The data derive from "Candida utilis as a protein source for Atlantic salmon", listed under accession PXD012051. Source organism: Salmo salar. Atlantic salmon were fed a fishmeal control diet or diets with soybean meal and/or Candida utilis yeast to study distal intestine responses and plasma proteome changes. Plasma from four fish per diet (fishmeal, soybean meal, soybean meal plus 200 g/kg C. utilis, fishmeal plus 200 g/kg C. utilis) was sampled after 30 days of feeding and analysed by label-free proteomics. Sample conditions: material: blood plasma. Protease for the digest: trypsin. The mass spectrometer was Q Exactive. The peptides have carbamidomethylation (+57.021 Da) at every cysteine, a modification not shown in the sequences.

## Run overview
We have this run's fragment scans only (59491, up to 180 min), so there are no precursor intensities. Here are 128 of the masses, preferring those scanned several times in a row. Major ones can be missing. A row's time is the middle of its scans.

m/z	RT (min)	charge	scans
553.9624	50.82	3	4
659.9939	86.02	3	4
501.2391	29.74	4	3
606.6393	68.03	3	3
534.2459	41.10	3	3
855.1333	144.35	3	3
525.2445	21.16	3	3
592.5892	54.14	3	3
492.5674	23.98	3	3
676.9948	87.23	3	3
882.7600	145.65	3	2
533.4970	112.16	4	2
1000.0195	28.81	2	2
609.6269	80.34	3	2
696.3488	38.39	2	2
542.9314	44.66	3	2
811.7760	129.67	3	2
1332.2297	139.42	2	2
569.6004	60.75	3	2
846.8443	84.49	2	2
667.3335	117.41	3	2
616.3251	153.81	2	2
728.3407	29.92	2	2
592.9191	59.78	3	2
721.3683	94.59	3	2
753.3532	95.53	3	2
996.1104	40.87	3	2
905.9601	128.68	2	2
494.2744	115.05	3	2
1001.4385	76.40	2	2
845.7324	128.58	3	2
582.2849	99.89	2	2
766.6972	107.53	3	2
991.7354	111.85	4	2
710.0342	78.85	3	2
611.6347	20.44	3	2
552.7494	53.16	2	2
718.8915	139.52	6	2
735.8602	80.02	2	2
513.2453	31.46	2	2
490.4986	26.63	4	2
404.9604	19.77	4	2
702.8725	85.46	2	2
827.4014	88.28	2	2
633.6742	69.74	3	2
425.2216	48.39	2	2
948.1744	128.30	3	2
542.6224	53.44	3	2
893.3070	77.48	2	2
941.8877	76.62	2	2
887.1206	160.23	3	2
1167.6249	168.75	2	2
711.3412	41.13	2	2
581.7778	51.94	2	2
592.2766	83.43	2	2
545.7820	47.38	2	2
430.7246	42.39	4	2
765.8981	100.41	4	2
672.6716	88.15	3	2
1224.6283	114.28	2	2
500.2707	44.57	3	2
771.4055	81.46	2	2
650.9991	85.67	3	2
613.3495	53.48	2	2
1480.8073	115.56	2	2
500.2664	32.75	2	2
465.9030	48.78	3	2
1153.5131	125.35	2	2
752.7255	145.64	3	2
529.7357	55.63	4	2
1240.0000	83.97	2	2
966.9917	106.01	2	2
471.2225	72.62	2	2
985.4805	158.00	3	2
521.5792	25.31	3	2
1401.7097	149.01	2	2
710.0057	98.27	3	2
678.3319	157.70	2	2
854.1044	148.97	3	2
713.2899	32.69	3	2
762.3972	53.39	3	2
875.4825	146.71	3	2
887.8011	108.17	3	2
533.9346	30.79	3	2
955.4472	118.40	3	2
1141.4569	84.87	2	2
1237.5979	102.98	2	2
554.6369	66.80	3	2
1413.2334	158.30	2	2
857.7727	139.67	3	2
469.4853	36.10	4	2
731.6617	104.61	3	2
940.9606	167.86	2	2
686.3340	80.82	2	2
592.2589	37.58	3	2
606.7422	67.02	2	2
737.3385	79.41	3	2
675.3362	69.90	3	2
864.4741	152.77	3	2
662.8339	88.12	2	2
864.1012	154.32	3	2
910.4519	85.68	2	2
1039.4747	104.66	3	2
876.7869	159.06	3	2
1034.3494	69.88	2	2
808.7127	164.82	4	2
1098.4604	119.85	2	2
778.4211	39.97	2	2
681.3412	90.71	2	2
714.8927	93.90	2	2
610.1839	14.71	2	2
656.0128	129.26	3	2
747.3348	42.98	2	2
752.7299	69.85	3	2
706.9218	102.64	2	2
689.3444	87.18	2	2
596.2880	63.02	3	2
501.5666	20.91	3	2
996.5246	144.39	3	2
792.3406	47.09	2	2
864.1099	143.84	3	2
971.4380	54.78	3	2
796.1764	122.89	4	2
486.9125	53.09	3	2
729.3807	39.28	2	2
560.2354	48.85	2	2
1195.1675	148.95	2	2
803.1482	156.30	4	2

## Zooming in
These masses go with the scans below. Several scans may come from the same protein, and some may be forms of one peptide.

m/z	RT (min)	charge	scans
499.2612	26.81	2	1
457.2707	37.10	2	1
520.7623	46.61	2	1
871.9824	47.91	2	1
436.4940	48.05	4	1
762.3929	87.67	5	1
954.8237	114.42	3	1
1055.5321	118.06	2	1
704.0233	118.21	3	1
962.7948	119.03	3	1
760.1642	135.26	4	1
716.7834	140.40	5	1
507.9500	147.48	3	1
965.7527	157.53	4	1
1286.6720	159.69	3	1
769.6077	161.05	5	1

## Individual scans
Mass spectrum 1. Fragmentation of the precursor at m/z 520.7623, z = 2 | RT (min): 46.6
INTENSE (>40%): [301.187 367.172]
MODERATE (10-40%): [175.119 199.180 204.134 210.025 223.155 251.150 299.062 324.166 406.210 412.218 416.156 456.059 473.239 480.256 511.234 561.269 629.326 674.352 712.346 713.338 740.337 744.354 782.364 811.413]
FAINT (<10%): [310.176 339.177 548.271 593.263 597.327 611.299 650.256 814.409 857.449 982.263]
Matches:
  [Carbamyl]-SVHIMEPGK	fairly confident
Fragment assignments:
mz,ion
204.134,y2
301.187,y3
561.269,y5
674.352,y6
811.413,y7
406.210,y7++
367.172,b3
480.256,b4
611.299,b5
740.337,b6
412.218,y4-H2O
339.177,a3
712.346,a6
223.155,int. HI-CO
251.150,int. HI
511.234,int. HIME

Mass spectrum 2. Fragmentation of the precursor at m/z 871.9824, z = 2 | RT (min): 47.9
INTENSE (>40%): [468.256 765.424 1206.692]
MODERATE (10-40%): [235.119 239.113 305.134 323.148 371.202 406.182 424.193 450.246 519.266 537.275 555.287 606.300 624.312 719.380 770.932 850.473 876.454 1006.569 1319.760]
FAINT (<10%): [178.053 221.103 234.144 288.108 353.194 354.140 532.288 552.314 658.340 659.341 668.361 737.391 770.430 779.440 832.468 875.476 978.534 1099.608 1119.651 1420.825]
Matches:
  GQHTLSLIQPISPHSK	confident
Fragment assignments:
mz,ion
234.144,y2
371.202,y3
468.256,y4
555.287,y5
668.361,y6
765.424,y7
1006.569,y9
1119.651,y10
1206.692,y11
1319.760,y12
1420.825,y13
779.440,y14++
323.148,b3
424.193,b4
537.275,b5
624.312,b6
737.391,b7
850.473,b8
978.534,b9
353.194,y3-H2O
450.246,y4-H2O
875.476,y8-H2O
876.454,y8-NH3
770.430,y14-H2O++
770.932,y14-NH3++
305.134,b3-H2O
406.182,b4-H2O
519.266,b5-H2O
606.300,b6-H2O
719.380,b7-H2O
832.468,b8-H2O
221.103,int. HT-H2O
235.119,int. PH
239.113,int. HT
532.288,int. PISPH

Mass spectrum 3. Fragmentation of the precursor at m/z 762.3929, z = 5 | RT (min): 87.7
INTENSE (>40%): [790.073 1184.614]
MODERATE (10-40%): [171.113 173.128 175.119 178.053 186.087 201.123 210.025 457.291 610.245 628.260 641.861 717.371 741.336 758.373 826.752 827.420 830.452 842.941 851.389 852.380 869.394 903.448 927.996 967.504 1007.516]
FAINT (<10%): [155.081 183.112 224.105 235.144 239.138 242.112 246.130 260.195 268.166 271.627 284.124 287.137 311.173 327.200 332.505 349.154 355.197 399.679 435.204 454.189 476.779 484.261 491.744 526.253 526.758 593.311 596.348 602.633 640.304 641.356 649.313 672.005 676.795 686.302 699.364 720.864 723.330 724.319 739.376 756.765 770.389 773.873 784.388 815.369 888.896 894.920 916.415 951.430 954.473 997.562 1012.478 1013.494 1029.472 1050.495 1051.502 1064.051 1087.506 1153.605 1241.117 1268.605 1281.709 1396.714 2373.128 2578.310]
Matches:
  AVPGEENTLQLSAQPGSLCGLSTVDKSVHIMEPGKR via the M+2 peak	fairly confident
Fragment assignments:
mz,ion
175.119,y1
457.291,y4
717.371,y6
830.452,y7
967.504,y8
484.261,y8++
1153.605,y10
1281.709,y11
641.356,y11++
1396.714,y12
1007.516,y18++
672.005,y18+++
1064.051,y19++
1184.614,y22++
790.073,y22+++
171.113,b2
268.166,b3
699.364,y6-H2O
758.373,precursor-H2O^5
224.105,int. PGS-H2O
242.112,int. PGS
284.124,int. PGE
287.137,int. SAQ
355.197,int. PGSL
628.260,int. PGEENT
641.861,y11++ isotope

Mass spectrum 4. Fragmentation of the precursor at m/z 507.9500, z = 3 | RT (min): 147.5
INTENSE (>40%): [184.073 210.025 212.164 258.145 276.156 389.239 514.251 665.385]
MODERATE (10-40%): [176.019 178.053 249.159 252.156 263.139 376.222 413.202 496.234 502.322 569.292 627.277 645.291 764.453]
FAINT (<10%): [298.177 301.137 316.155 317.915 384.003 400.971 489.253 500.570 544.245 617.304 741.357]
Matches:
  TPISDMLVYLLEK	fairly confident
Fragment assignments:
mz,ion
276.156,y2
389.239,y3
502.322,y4
665.385,y5
764.453,y6
514.251,b5
645.291,b6
258.145,y2-H2O
627.277,b6-H2O
263.139,int. VY
298.177,int. PIS
376.222,int. LVY
413.202,int. PISD
544.245,int. PISDM

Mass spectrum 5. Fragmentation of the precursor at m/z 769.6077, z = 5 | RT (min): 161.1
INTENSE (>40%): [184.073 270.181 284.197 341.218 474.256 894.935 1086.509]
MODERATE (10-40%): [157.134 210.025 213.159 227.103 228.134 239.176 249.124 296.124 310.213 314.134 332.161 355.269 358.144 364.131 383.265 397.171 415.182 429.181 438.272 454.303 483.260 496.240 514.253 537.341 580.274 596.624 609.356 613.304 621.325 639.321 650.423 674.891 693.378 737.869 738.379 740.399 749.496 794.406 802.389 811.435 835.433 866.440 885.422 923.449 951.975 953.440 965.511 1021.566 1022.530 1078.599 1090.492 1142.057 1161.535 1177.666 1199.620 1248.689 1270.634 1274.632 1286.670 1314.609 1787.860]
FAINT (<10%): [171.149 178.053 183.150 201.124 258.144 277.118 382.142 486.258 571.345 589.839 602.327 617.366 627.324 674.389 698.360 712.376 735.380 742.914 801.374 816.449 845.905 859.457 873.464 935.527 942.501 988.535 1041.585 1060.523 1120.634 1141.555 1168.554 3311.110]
Matches:
  LAVVPEMAPLVQVLVYSMLPSETVIAHSMNFPTEK via the M+3 peak	confident
Fragment assignments:
mz,ion
474.256,y4
621.325,y5
953.440,y8
1090.492,y9
1161.535,y10
1274.632,y11
737.869,y13++
802.389,y14++
845.905,y15++
1787.860,y16
596.624,y16+++
1141.555,y20++
284.197,b3
383.265,b4
609.356,b6
740.399,b7
811.435,b8
1021.566,b10
1120.634,b11
1248.689,b12
258.144,y2-H2O
885.422,y16-H2O++
157.134,a2
355.269,a4
270.181,int. AVV
296.124,int. PSE-H2O
310.213,int. PLV
314.134,int. PSE
332.161,int. SML
341.218,int. LVQ
358.144,int. PEM
364.131,int. YSM-H2O
382.142,int. YSM
415.182,int. PSET
429.181,int. PEMA
438.272,int. PLVQ
514.253,int. PSETV
537.341,int. PLVQV
650.423,int. PLVQVL
1142.057,y20++ isotope

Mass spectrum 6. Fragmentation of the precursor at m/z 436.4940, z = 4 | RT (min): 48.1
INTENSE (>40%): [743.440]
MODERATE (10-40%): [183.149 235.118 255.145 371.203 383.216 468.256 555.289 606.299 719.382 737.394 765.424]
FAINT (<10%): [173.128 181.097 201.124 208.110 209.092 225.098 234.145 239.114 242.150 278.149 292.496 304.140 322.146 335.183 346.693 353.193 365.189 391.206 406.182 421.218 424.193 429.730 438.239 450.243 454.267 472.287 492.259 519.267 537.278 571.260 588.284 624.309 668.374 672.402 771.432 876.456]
Same neutral mass as scan 2, in a different charge state and at about the same time. The peaks in common include that scan's b6, b7, y2, y3, y4, y5, y6 and y7.
Matches:
  GQHTLSLIQPISPHSK	confident
Fragment assignments:
mz,ion
234.145,y2
371.203,y3
468.256,y4
555.289,y5
278.149,y5++
668.374,y6
765.424,y7
383.216,y7++
424.193,b4
537.278,b5
624.309,b6
737.394,b7
353.193,y3-H2O
450.243,y4-H2O
876.456,y8-NH3
438.239,y8-H2O++
406.182,b4-H2O
519.267,b5-H2O
606.299,b6-H2O
719.382,b7-H2O
173.128,int. LS-CO
201.124,int. LS
225.098,int. HS
235.118,int. PH
239.114,int. HT
242.150,int. IQ

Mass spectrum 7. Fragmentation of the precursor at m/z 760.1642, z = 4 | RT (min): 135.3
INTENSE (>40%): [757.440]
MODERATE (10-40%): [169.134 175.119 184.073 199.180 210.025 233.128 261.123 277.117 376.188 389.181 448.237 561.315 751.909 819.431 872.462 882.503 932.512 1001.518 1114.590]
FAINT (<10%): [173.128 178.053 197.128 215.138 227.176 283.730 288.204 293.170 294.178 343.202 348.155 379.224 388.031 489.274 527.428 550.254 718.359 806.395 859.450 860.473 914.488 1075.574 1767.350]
Matches:
  IFDLLPVKETTYIPYQLEDPVLCLR via the M+2 peak	fairly confident
Fragment assignments:
mz,ion
175.119,y1
288.204,y2
448.237,y3
561.315,y4
757.440,y6
379.224,y6++
872.462,y7
1001.518,y8
1114.590,y9
376.188,b3
489.274,b4
169.134,int. PV-CO
197.128,int. PV
199.180,int. LL-CO
227.176,int. LL
233.128,int. PY-CO
261.123,int. PY
389.181,int. PYQ

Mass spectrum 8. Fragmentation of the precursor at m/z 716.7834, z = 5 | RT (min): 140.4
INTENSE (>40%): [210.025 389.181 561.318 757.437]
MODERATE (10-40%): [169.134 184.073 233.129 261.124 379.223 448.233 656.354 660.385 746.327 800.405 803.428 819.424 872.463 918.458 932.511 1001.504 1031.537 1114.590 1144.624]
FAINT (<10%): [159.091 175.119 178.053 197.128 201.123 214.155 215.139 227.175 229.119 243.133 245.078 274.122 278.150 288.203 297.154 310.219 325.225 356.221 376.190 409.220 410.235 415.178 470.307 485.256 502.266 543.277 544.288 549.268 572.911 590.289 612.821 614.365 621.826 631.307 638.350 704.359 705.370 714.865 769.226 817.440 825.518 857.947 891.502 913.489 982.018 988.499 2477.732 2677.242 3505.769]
Matches:
  LDADKIFDLLPVKETTYIPYQLEDPVLCLR via the M+2 peak	confident
Fragment assignments:
mz,ion
175.119,y1
288.203,y2
448.233,y3
561.318,y4
660.385,y5
757.437,y6
379.223,y6++
872.463,y7
1001.504,y8
1114.590,y9
621.826,y10++
229.119,b2
415.178,b4
543.277,b5
656.354,b6
803.428,b7
918.458,b8
1031.537,b9
1144.624,b10
982.018,b17++
544.288,y4-NH3
638.350,b6-H2O
612.821,b11-NH3++
201.123,a2
169.134,int. PV-CO
197.128,int. PV
215.139,int. LE-CO
227.175,int. LL
233.129,int. PY-CO
243.133,int. LE
245.078,int. ED
261.124,int. PY
274.122,int. LC
325.225,int. PVK
389.181,int. PYQ
502.266,int. IPYQ
631.307,int. PYQLE

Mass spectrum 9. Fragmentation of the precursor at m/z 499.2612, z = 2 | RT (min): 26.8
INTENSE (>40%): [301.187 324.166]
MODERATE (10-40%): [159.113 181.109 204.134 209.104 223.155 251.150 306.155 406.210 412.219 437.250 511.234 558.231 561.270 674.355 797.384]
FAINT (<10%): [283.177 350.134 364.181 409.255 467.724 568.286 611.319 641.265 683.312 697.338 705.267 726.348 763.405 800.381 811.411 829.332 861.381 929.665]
Compared with scan 1, this peptide measures about 43.00 Da lighter. Shared peaks include scan 1's y2, y3, y5, y6, y7 and y7++. Shifted by that mass: scan 1's b3 to 324.166, b4 to 437.250, b5 to 568.286, b6 to 697.338.
Matches:
  SVHIMEPGK	confident
Fragment assignments:
mz,ion
204.134,y2
301.187,y3
561.270,y5
674.355,y6
811.411,y7
406.210,y7++
324.166,b3
437.250,b4
568.286,b5
697.338,b6
283.177,y3-H2O
412.219,y4-H2O
306.155,b3-H2O
159.113,a2
409.255,a4
223.155,int. HI-CO
251.150,int. HI
511.234,int. HIME

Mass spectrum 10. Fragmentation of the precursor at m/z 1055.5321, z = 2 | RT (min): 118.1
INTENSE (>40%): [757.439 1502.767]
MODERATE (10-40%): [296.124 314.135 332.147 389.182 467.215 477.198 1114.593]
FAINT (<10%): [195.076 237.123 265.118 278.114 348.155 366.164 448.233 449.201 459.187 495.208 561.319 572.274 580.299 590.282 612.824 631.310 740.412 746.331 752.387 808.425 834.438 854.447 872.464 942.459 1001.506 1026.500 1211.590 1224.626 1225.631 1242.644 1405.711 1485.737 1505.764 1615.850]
Matches:
  ETTYIPYQLEDPVLCLR	confident
Fragment assignments:
mz,ion
448.233,y3
561.319,y4
757.439,y6
872.464,y7
1001.506,y8
1114.593,y9
1242.644,y10
1405.711,y11
1502.767,y12
1615.850,y13
808.425,y13++
332.147,b3
495.208,b4
740.412,y6-NH3
854.447,y7-H2O
1225.631,y10-NH3
612.824,y10-H2O++
1485.737,y12-NH3
314.135,b3-H2O
477.198,b4-H2O
590.282,b5-H2O
467.215,a4
237.123,int. TY-CO
265.118,int. TY
348.155,int. TTY-H2O
366.164,int. TTY
389.182,int. PYQ
631.310,int. PYQLE
746.331,int. PYQLED

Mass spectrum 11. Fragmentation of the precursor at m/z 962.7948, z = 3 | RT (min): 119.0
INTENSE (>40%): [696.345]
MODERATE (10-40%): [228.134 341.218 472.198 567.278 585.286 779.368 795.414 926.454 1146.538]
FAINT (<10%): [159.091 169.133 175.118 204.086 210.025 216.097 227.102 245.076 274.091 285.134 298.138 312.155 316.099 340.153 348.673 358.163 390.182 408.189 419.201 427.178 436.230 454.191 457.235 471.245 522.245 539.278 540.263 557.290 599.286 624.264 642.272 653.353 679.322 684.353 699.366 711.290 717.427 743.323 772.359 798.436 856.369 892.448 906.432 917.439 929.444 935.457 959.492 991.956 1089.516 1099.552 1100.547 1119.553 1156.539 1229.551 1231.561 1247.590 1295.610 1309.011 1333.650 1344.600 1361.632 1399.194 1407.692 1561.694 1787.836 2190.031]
Matches:
  EDINLIVSNTPEAENTGYMVPYFNR	confident
Fragment assignments:
mz,ion
175.118,y1
436.230,y3
599.286,y4
696.345,y5
348.673,y5++
795.414,y6
926.454,y7
1089.516,y8
1146.538,y9
1247.590,y10
1361.632,y11
1561.694,y13
245.076,b2
358.163,b3
472.198,b4
585.286,b5
1099.552,b10
419.201,y3-NH3
679.322,y5-NH3
1344.600,y11-NH3
772.359,y13-H2O++
340.153,b3-H2O
454.191,b4-H2O
567.278,b5-H2O
557.290,a5
216.097,int. NT
227.102,int. PE
228.134,int. IN
298.138,int. PEA
341.218,int. INL
408.189,int. PYF
642.272,int. PEAENT
1100.547,b10 isotope

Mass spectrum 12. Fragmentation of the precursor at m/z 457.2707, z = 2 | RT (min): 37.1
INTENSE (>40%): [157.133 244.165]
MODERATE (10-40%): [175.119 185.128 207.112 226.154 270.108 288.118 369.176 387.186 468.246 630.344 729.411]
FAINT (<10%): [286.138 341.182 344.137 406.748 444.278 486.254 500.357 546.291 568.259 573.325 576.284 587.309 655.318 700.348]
Matches:
  AIVGETVPK	confident
Fragment assignments:
mz,ion
244.165,y2
444.278,y4
573.325,y5
630.344,y6
729.411,y7
185.128,b2
226.154,y2-H2O
157.133,a2
270.108,int. GET-H2O
286.138,int. VGE
288.118,int. GET
387.186,int. VGET

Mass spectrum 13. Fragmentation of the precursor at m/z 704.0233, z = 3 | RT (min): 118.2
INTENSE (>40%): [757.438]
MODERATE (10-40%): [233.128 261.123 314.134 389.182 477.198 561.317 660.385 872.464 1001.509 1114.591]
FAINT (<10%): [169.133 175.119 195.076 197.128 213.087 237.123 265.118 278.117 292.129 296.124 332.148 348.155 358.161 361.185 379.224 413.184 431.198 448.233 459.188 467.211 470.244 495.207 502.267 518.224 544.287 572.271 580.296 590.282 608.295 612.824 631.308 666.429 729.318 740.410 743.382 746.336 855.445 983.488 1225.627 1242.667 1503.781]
Same neutral mass as scan 10, in a different charge state and at about the same time. The peaks in common include scan 10's b3, b4, y3, y4, y6, y7, y8 and y9.
Matches:
  ETTYIPYQLEDPVLCLR	confident
Fragment assignments:
mz,ion
175.119,y1
448.233,y3
561.317,y4
660.385,y5
757.438,y6
379.224,y6++
872.464,y7
1001.509,y8
1114.591,y9
332.148,b3
495.207,b4
608.295,b5
544.287,y4-NH3
740.410,y6-NH3
855.445,y7-NH3
983.488,y8-H2O
1225.627,y10-NH3
612.824,y10-H2O++
213.087,b2-H2O
314.134,b3-H2O
477.198,b4-H2O
590.282,b5-H2O
467.211,a4
580.296,a5
169.133,int. PV-CO
197.128,int. PV
233.128,int. PY-CO
237.123,int. TY-CO
261.123,int. PY
265.118,int. TY
292.129,int. YQ
358.161,int. LED
389.182,int. PYQ
470.244,int. PVLC
502.267,int. IPYQ
631.308,int. PYQLE
746.336,int. PYQLED

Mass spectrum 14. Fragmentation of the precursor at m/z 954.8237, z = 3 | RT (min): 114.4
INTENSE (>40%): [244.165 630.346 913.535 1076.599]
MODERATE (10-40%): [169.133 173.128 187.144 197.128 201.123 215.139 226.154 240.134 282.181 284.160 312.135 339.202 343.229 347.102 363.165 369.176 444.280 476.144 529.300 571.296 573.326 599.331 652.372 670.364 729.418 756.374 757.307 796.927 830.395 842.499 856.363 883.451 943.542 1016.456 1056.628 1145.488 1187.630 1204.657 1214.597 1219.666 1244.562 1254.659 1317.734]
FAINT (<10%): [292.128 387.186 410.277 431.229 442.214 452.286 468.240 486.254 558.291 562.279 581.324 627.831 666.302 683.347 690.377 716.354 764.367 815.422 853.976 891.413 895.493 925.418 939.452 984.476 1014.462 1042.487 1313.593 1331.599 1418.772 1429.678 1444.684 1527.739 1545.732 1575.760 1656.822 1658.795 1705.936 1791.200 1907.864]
Relative to scan 12, this peptide measures about 1948.92 Da heavier. Recurring here: scan 12's y2, y4, y5, y6 and y7.
Matches:
  MEKPLACGEEVSITIQYAIVGETVPK	confident
Fragment assignments:
mz,ion
244.165,y2
343.229,y3
444.280,y4
573.326,y5
630.346,y6
729.418,y7
842.499,y8
913.535,y9
1076.599,y10
1204.657,y11
1317.734,y12
1418.772,y13
599.331,b5
670.364,b6
830.395,b7
1016.456,b9
1145.488,b10
1244.562,b11
1331.599,b12
666.302,b12++
1444.684,b13
1545.732,b14
1658.795,b15
226.154,y2-H2O
1187.630,y11-NH3
1313.593,b12-H2O
1527.739,b14-H2O
764.367,b14-H2O++
169.133,int. VP-CO
173.128,int. SI-CO
187.144,int. IT-CO
197.128,int. VP
201.123,int. SI
215.139,int. IT
282.181,int. PLA
292.128,int. QY
347.102,int. CGE
363.165,int. QYA
387.186,int. VGET
410.277,int. KPLA
442.214,int. PLAC
476.144,int. CGEE

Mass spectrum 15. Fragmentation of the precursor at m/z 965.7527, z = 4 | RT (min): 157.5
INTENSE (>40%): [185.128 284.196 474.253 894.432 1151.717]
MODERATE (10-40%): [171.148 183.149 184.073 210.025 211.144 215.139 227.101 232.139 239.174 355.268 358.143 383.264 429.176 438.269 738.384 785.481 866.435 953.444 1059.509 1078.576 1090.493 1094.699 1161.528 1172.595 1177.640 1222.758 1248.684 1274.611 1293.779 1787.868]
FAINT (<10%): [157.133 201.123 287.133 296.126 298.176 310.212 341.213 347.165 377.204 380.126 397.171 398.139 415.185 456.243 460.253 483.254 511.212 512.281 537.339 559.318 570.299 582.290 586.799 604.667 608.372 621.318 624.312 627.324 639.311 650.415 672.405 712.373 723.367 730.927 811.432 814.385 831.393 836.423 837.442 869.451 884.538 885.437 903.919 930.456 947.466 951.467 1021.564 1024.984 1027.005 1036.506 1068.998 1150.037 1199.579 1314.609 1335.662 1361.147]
Matches:
  LAVVPEMAPLVQVLVYSM[Oxidation]LPSETVIAHSMNFPTEK via the M+3 peak	fairly confident
Fragment assignments:
mz,ion
377.204,y3
474.253,y4
621.318,y5
953.444,y8
1090.493,y9
1161.528,y10
1274.611,y11
1787.868,y16
894.432,y16++
185.128,b2
284.196,b3
383.264,b4
811.432,b8
1021.564,b10
1248.684,b12
456.243,y4-H2O
885.437,y16-H2O++
1059.509,y19-NH3++
157.133,a2
355.268,a4
298.176,int. LPS
310.212,int. PLV
358.143,int. PEM
380.126,int. YSM[Oxidation]-H2O
398.139,int. YSM[Oxidation]
429.176,int. PEMA
438.269,int. PLVQ
537.339,int. PLVQV
639.311,int. PEMAPL

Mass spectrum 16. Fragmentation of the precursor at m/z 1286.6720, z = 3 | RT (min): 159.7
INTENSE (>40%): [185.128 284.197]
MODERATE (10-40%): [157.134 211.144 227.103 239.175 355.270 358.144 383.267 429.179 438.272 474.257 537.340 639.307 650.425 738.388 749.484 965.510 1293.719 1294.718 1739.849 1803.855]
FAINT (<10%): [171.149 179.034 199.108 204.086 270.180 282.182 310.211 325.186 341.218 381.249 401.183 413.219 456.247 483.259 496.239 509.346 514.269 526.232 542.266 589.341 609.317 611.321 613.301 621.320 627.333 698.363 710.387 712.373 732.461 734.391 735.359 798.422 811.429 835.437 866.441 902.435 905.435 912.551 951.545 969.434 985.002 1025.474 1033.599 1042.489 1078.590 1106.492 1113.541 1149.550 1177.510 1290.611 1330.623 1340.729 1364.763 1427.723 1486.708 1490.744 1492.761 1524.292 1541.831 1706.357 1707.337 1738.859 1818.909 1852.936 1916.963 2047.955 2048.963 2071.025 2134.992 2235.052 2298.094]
Matches:
  LAVVPEMAPLVQVLVYSMLPSETVIAHSM[Oxidation]NFPTEK via the M+1 peak	leaning
  LAVVPEMAPVVQLLVYSMLPSETVIAHSM[Oxidation]NFPTEK via the M+1 peak	doubtful
Fragment assignments, taking the likeliest candidate:
mz,ion
474.257,y4
621.320,y5
735.359,y6
969.434,y8
1106.492,y9
1177.510,y10
1290.611,y11
1490.744,y13
1803.855,y16
902.435,y16++
1916.963,y17
2047.955,y18
2134.992,y19
2298.094,y20
1149.550,y20++
185.128,b2
284.197,b3
383.267,b4
811.429,b8
456.247,y4-H2O
905.435,y8-CH4SO
1042.489,y9-CH4SO
1739.849,y16-CH4SO
1852.936,y17-CH4SO
2071.025,y19-CH4SO
157.134,a2
355.270,a4
270.180,int. AVV
282.182,int. APL
310.211,int. PLV
341.218,int. LVQ
358.144,int. PEM
381.249,int. APLV
413.219,int. MAPL
429.179,int. PEMA
438.272,int. PLVQ
526.232,int. PEMAP
537.340,int. PLVQV
627.333,int. PSETVI
650.425,int. PLVQVL
2048.963,y18 isotope

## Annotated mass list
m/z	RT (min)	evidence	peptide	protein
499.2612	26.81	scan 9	SVHIMEPGK	Alpha-2-macroglobulin isoform X2 (A0ABM3FAW6)
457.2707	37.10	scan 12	AIVGETVPK	Alpha-2-macroglobulin isoform X2 (A0ABM3FAW6)
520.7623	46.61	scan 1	[Carbamyl]-SVHIMEPGK	Alpha-2-macroglobulin isoform X2 (A0ABM3FAW6)
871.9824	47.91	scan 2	GQHTLSLIQPISPHSK	Alpha-2-macroglobulin isoform X2 (A0ABM3FAW6)
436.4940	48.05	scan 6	GQHTLSLIQPISPHSK	Alpha-2-macroglobulin isoform X2 (A0ABM3FAW6)
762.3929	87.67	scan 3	AVPGEENTLQLSAQPGSLCGLSTVDKSVHIMEPGKR via the M+2 peak	Alpha-2-macroglobulin isoform X2 (A0ABM3FAW6)
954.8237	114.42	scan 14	MEKPLACGEEVSITIQYAIVGETVPK	Alpha-2-macroglobulin isoform X2 (A0ABM3FAW6)
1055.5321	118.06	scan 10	ETTYIPYQLEDPVLCLR	Alpha-2-macroglobulin isoform X2 (A0ABM3FAW6)
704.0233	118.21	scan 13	ETTYIPYQLEDPVLCLR	Alpha-2-macroglobulin isoform X2 (A0ABM3FAW6)
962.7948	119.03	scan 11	EDINLIVSNTPEAENTGYMVPYFNR	Alpha-2-macroglobulin isoform X2 (A0ABM3FAW6)
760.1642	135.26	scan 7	IFDLLPVKETTYIPYQLEDPVLCLR via the M+2 peak	Alpha-2-macroglobulin isoform X2 (A0ABM3FAW6)
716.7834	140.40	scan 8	LDADKIFDLLPVKETTYIPYQLEDPVLCLR via the M+2 peak	Alpha-2-macroglobulin isoform X2 (A0ABM3FAW6)
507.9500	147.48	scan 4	TPISDMLVYLLEK	Alpha-2-macroglobulin isoform X2 (A0ABM3FAW6)
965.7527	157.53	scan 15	LAVVPEMAPLVQVLVYSM[Oxidation]LPSETVIAHSMNFPTEK via the M+3 peak	Alpha-2-macroglobulin isoform X2 (A0ABM3FAW6)
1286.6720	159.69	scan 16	LAVVPEMAPLVQVLVYSMLPSETVIAHSM[Oxidation]NFPTEK via the M+1 peak (uncertain)	Alpha-2-macroglobulin isoform X2 (A0ABM3FAW6), if the peptide is right
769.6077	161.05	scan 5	LAVVPEMAPLVQVLVYSMLPSETVIAHSMNFPTEK via the M+3 peak	Alpha-2-macroglobulin isoform X2 (A0ABM3FAW6)

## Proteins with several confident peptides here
- Scans 1, 2, 3, 4, 5, 6, 7, 8, 9, 10, 11, 12, 13, 14 and 15: 11 peptides of Alpha-2-macroglobulin isoform X2 (LOC106612536, A0ABM3FAW6). These scans cover residues 386-398, 429-469, 479-504, 544-578 and 593-658 of its 1463 residues. Scan 16 may belong here too.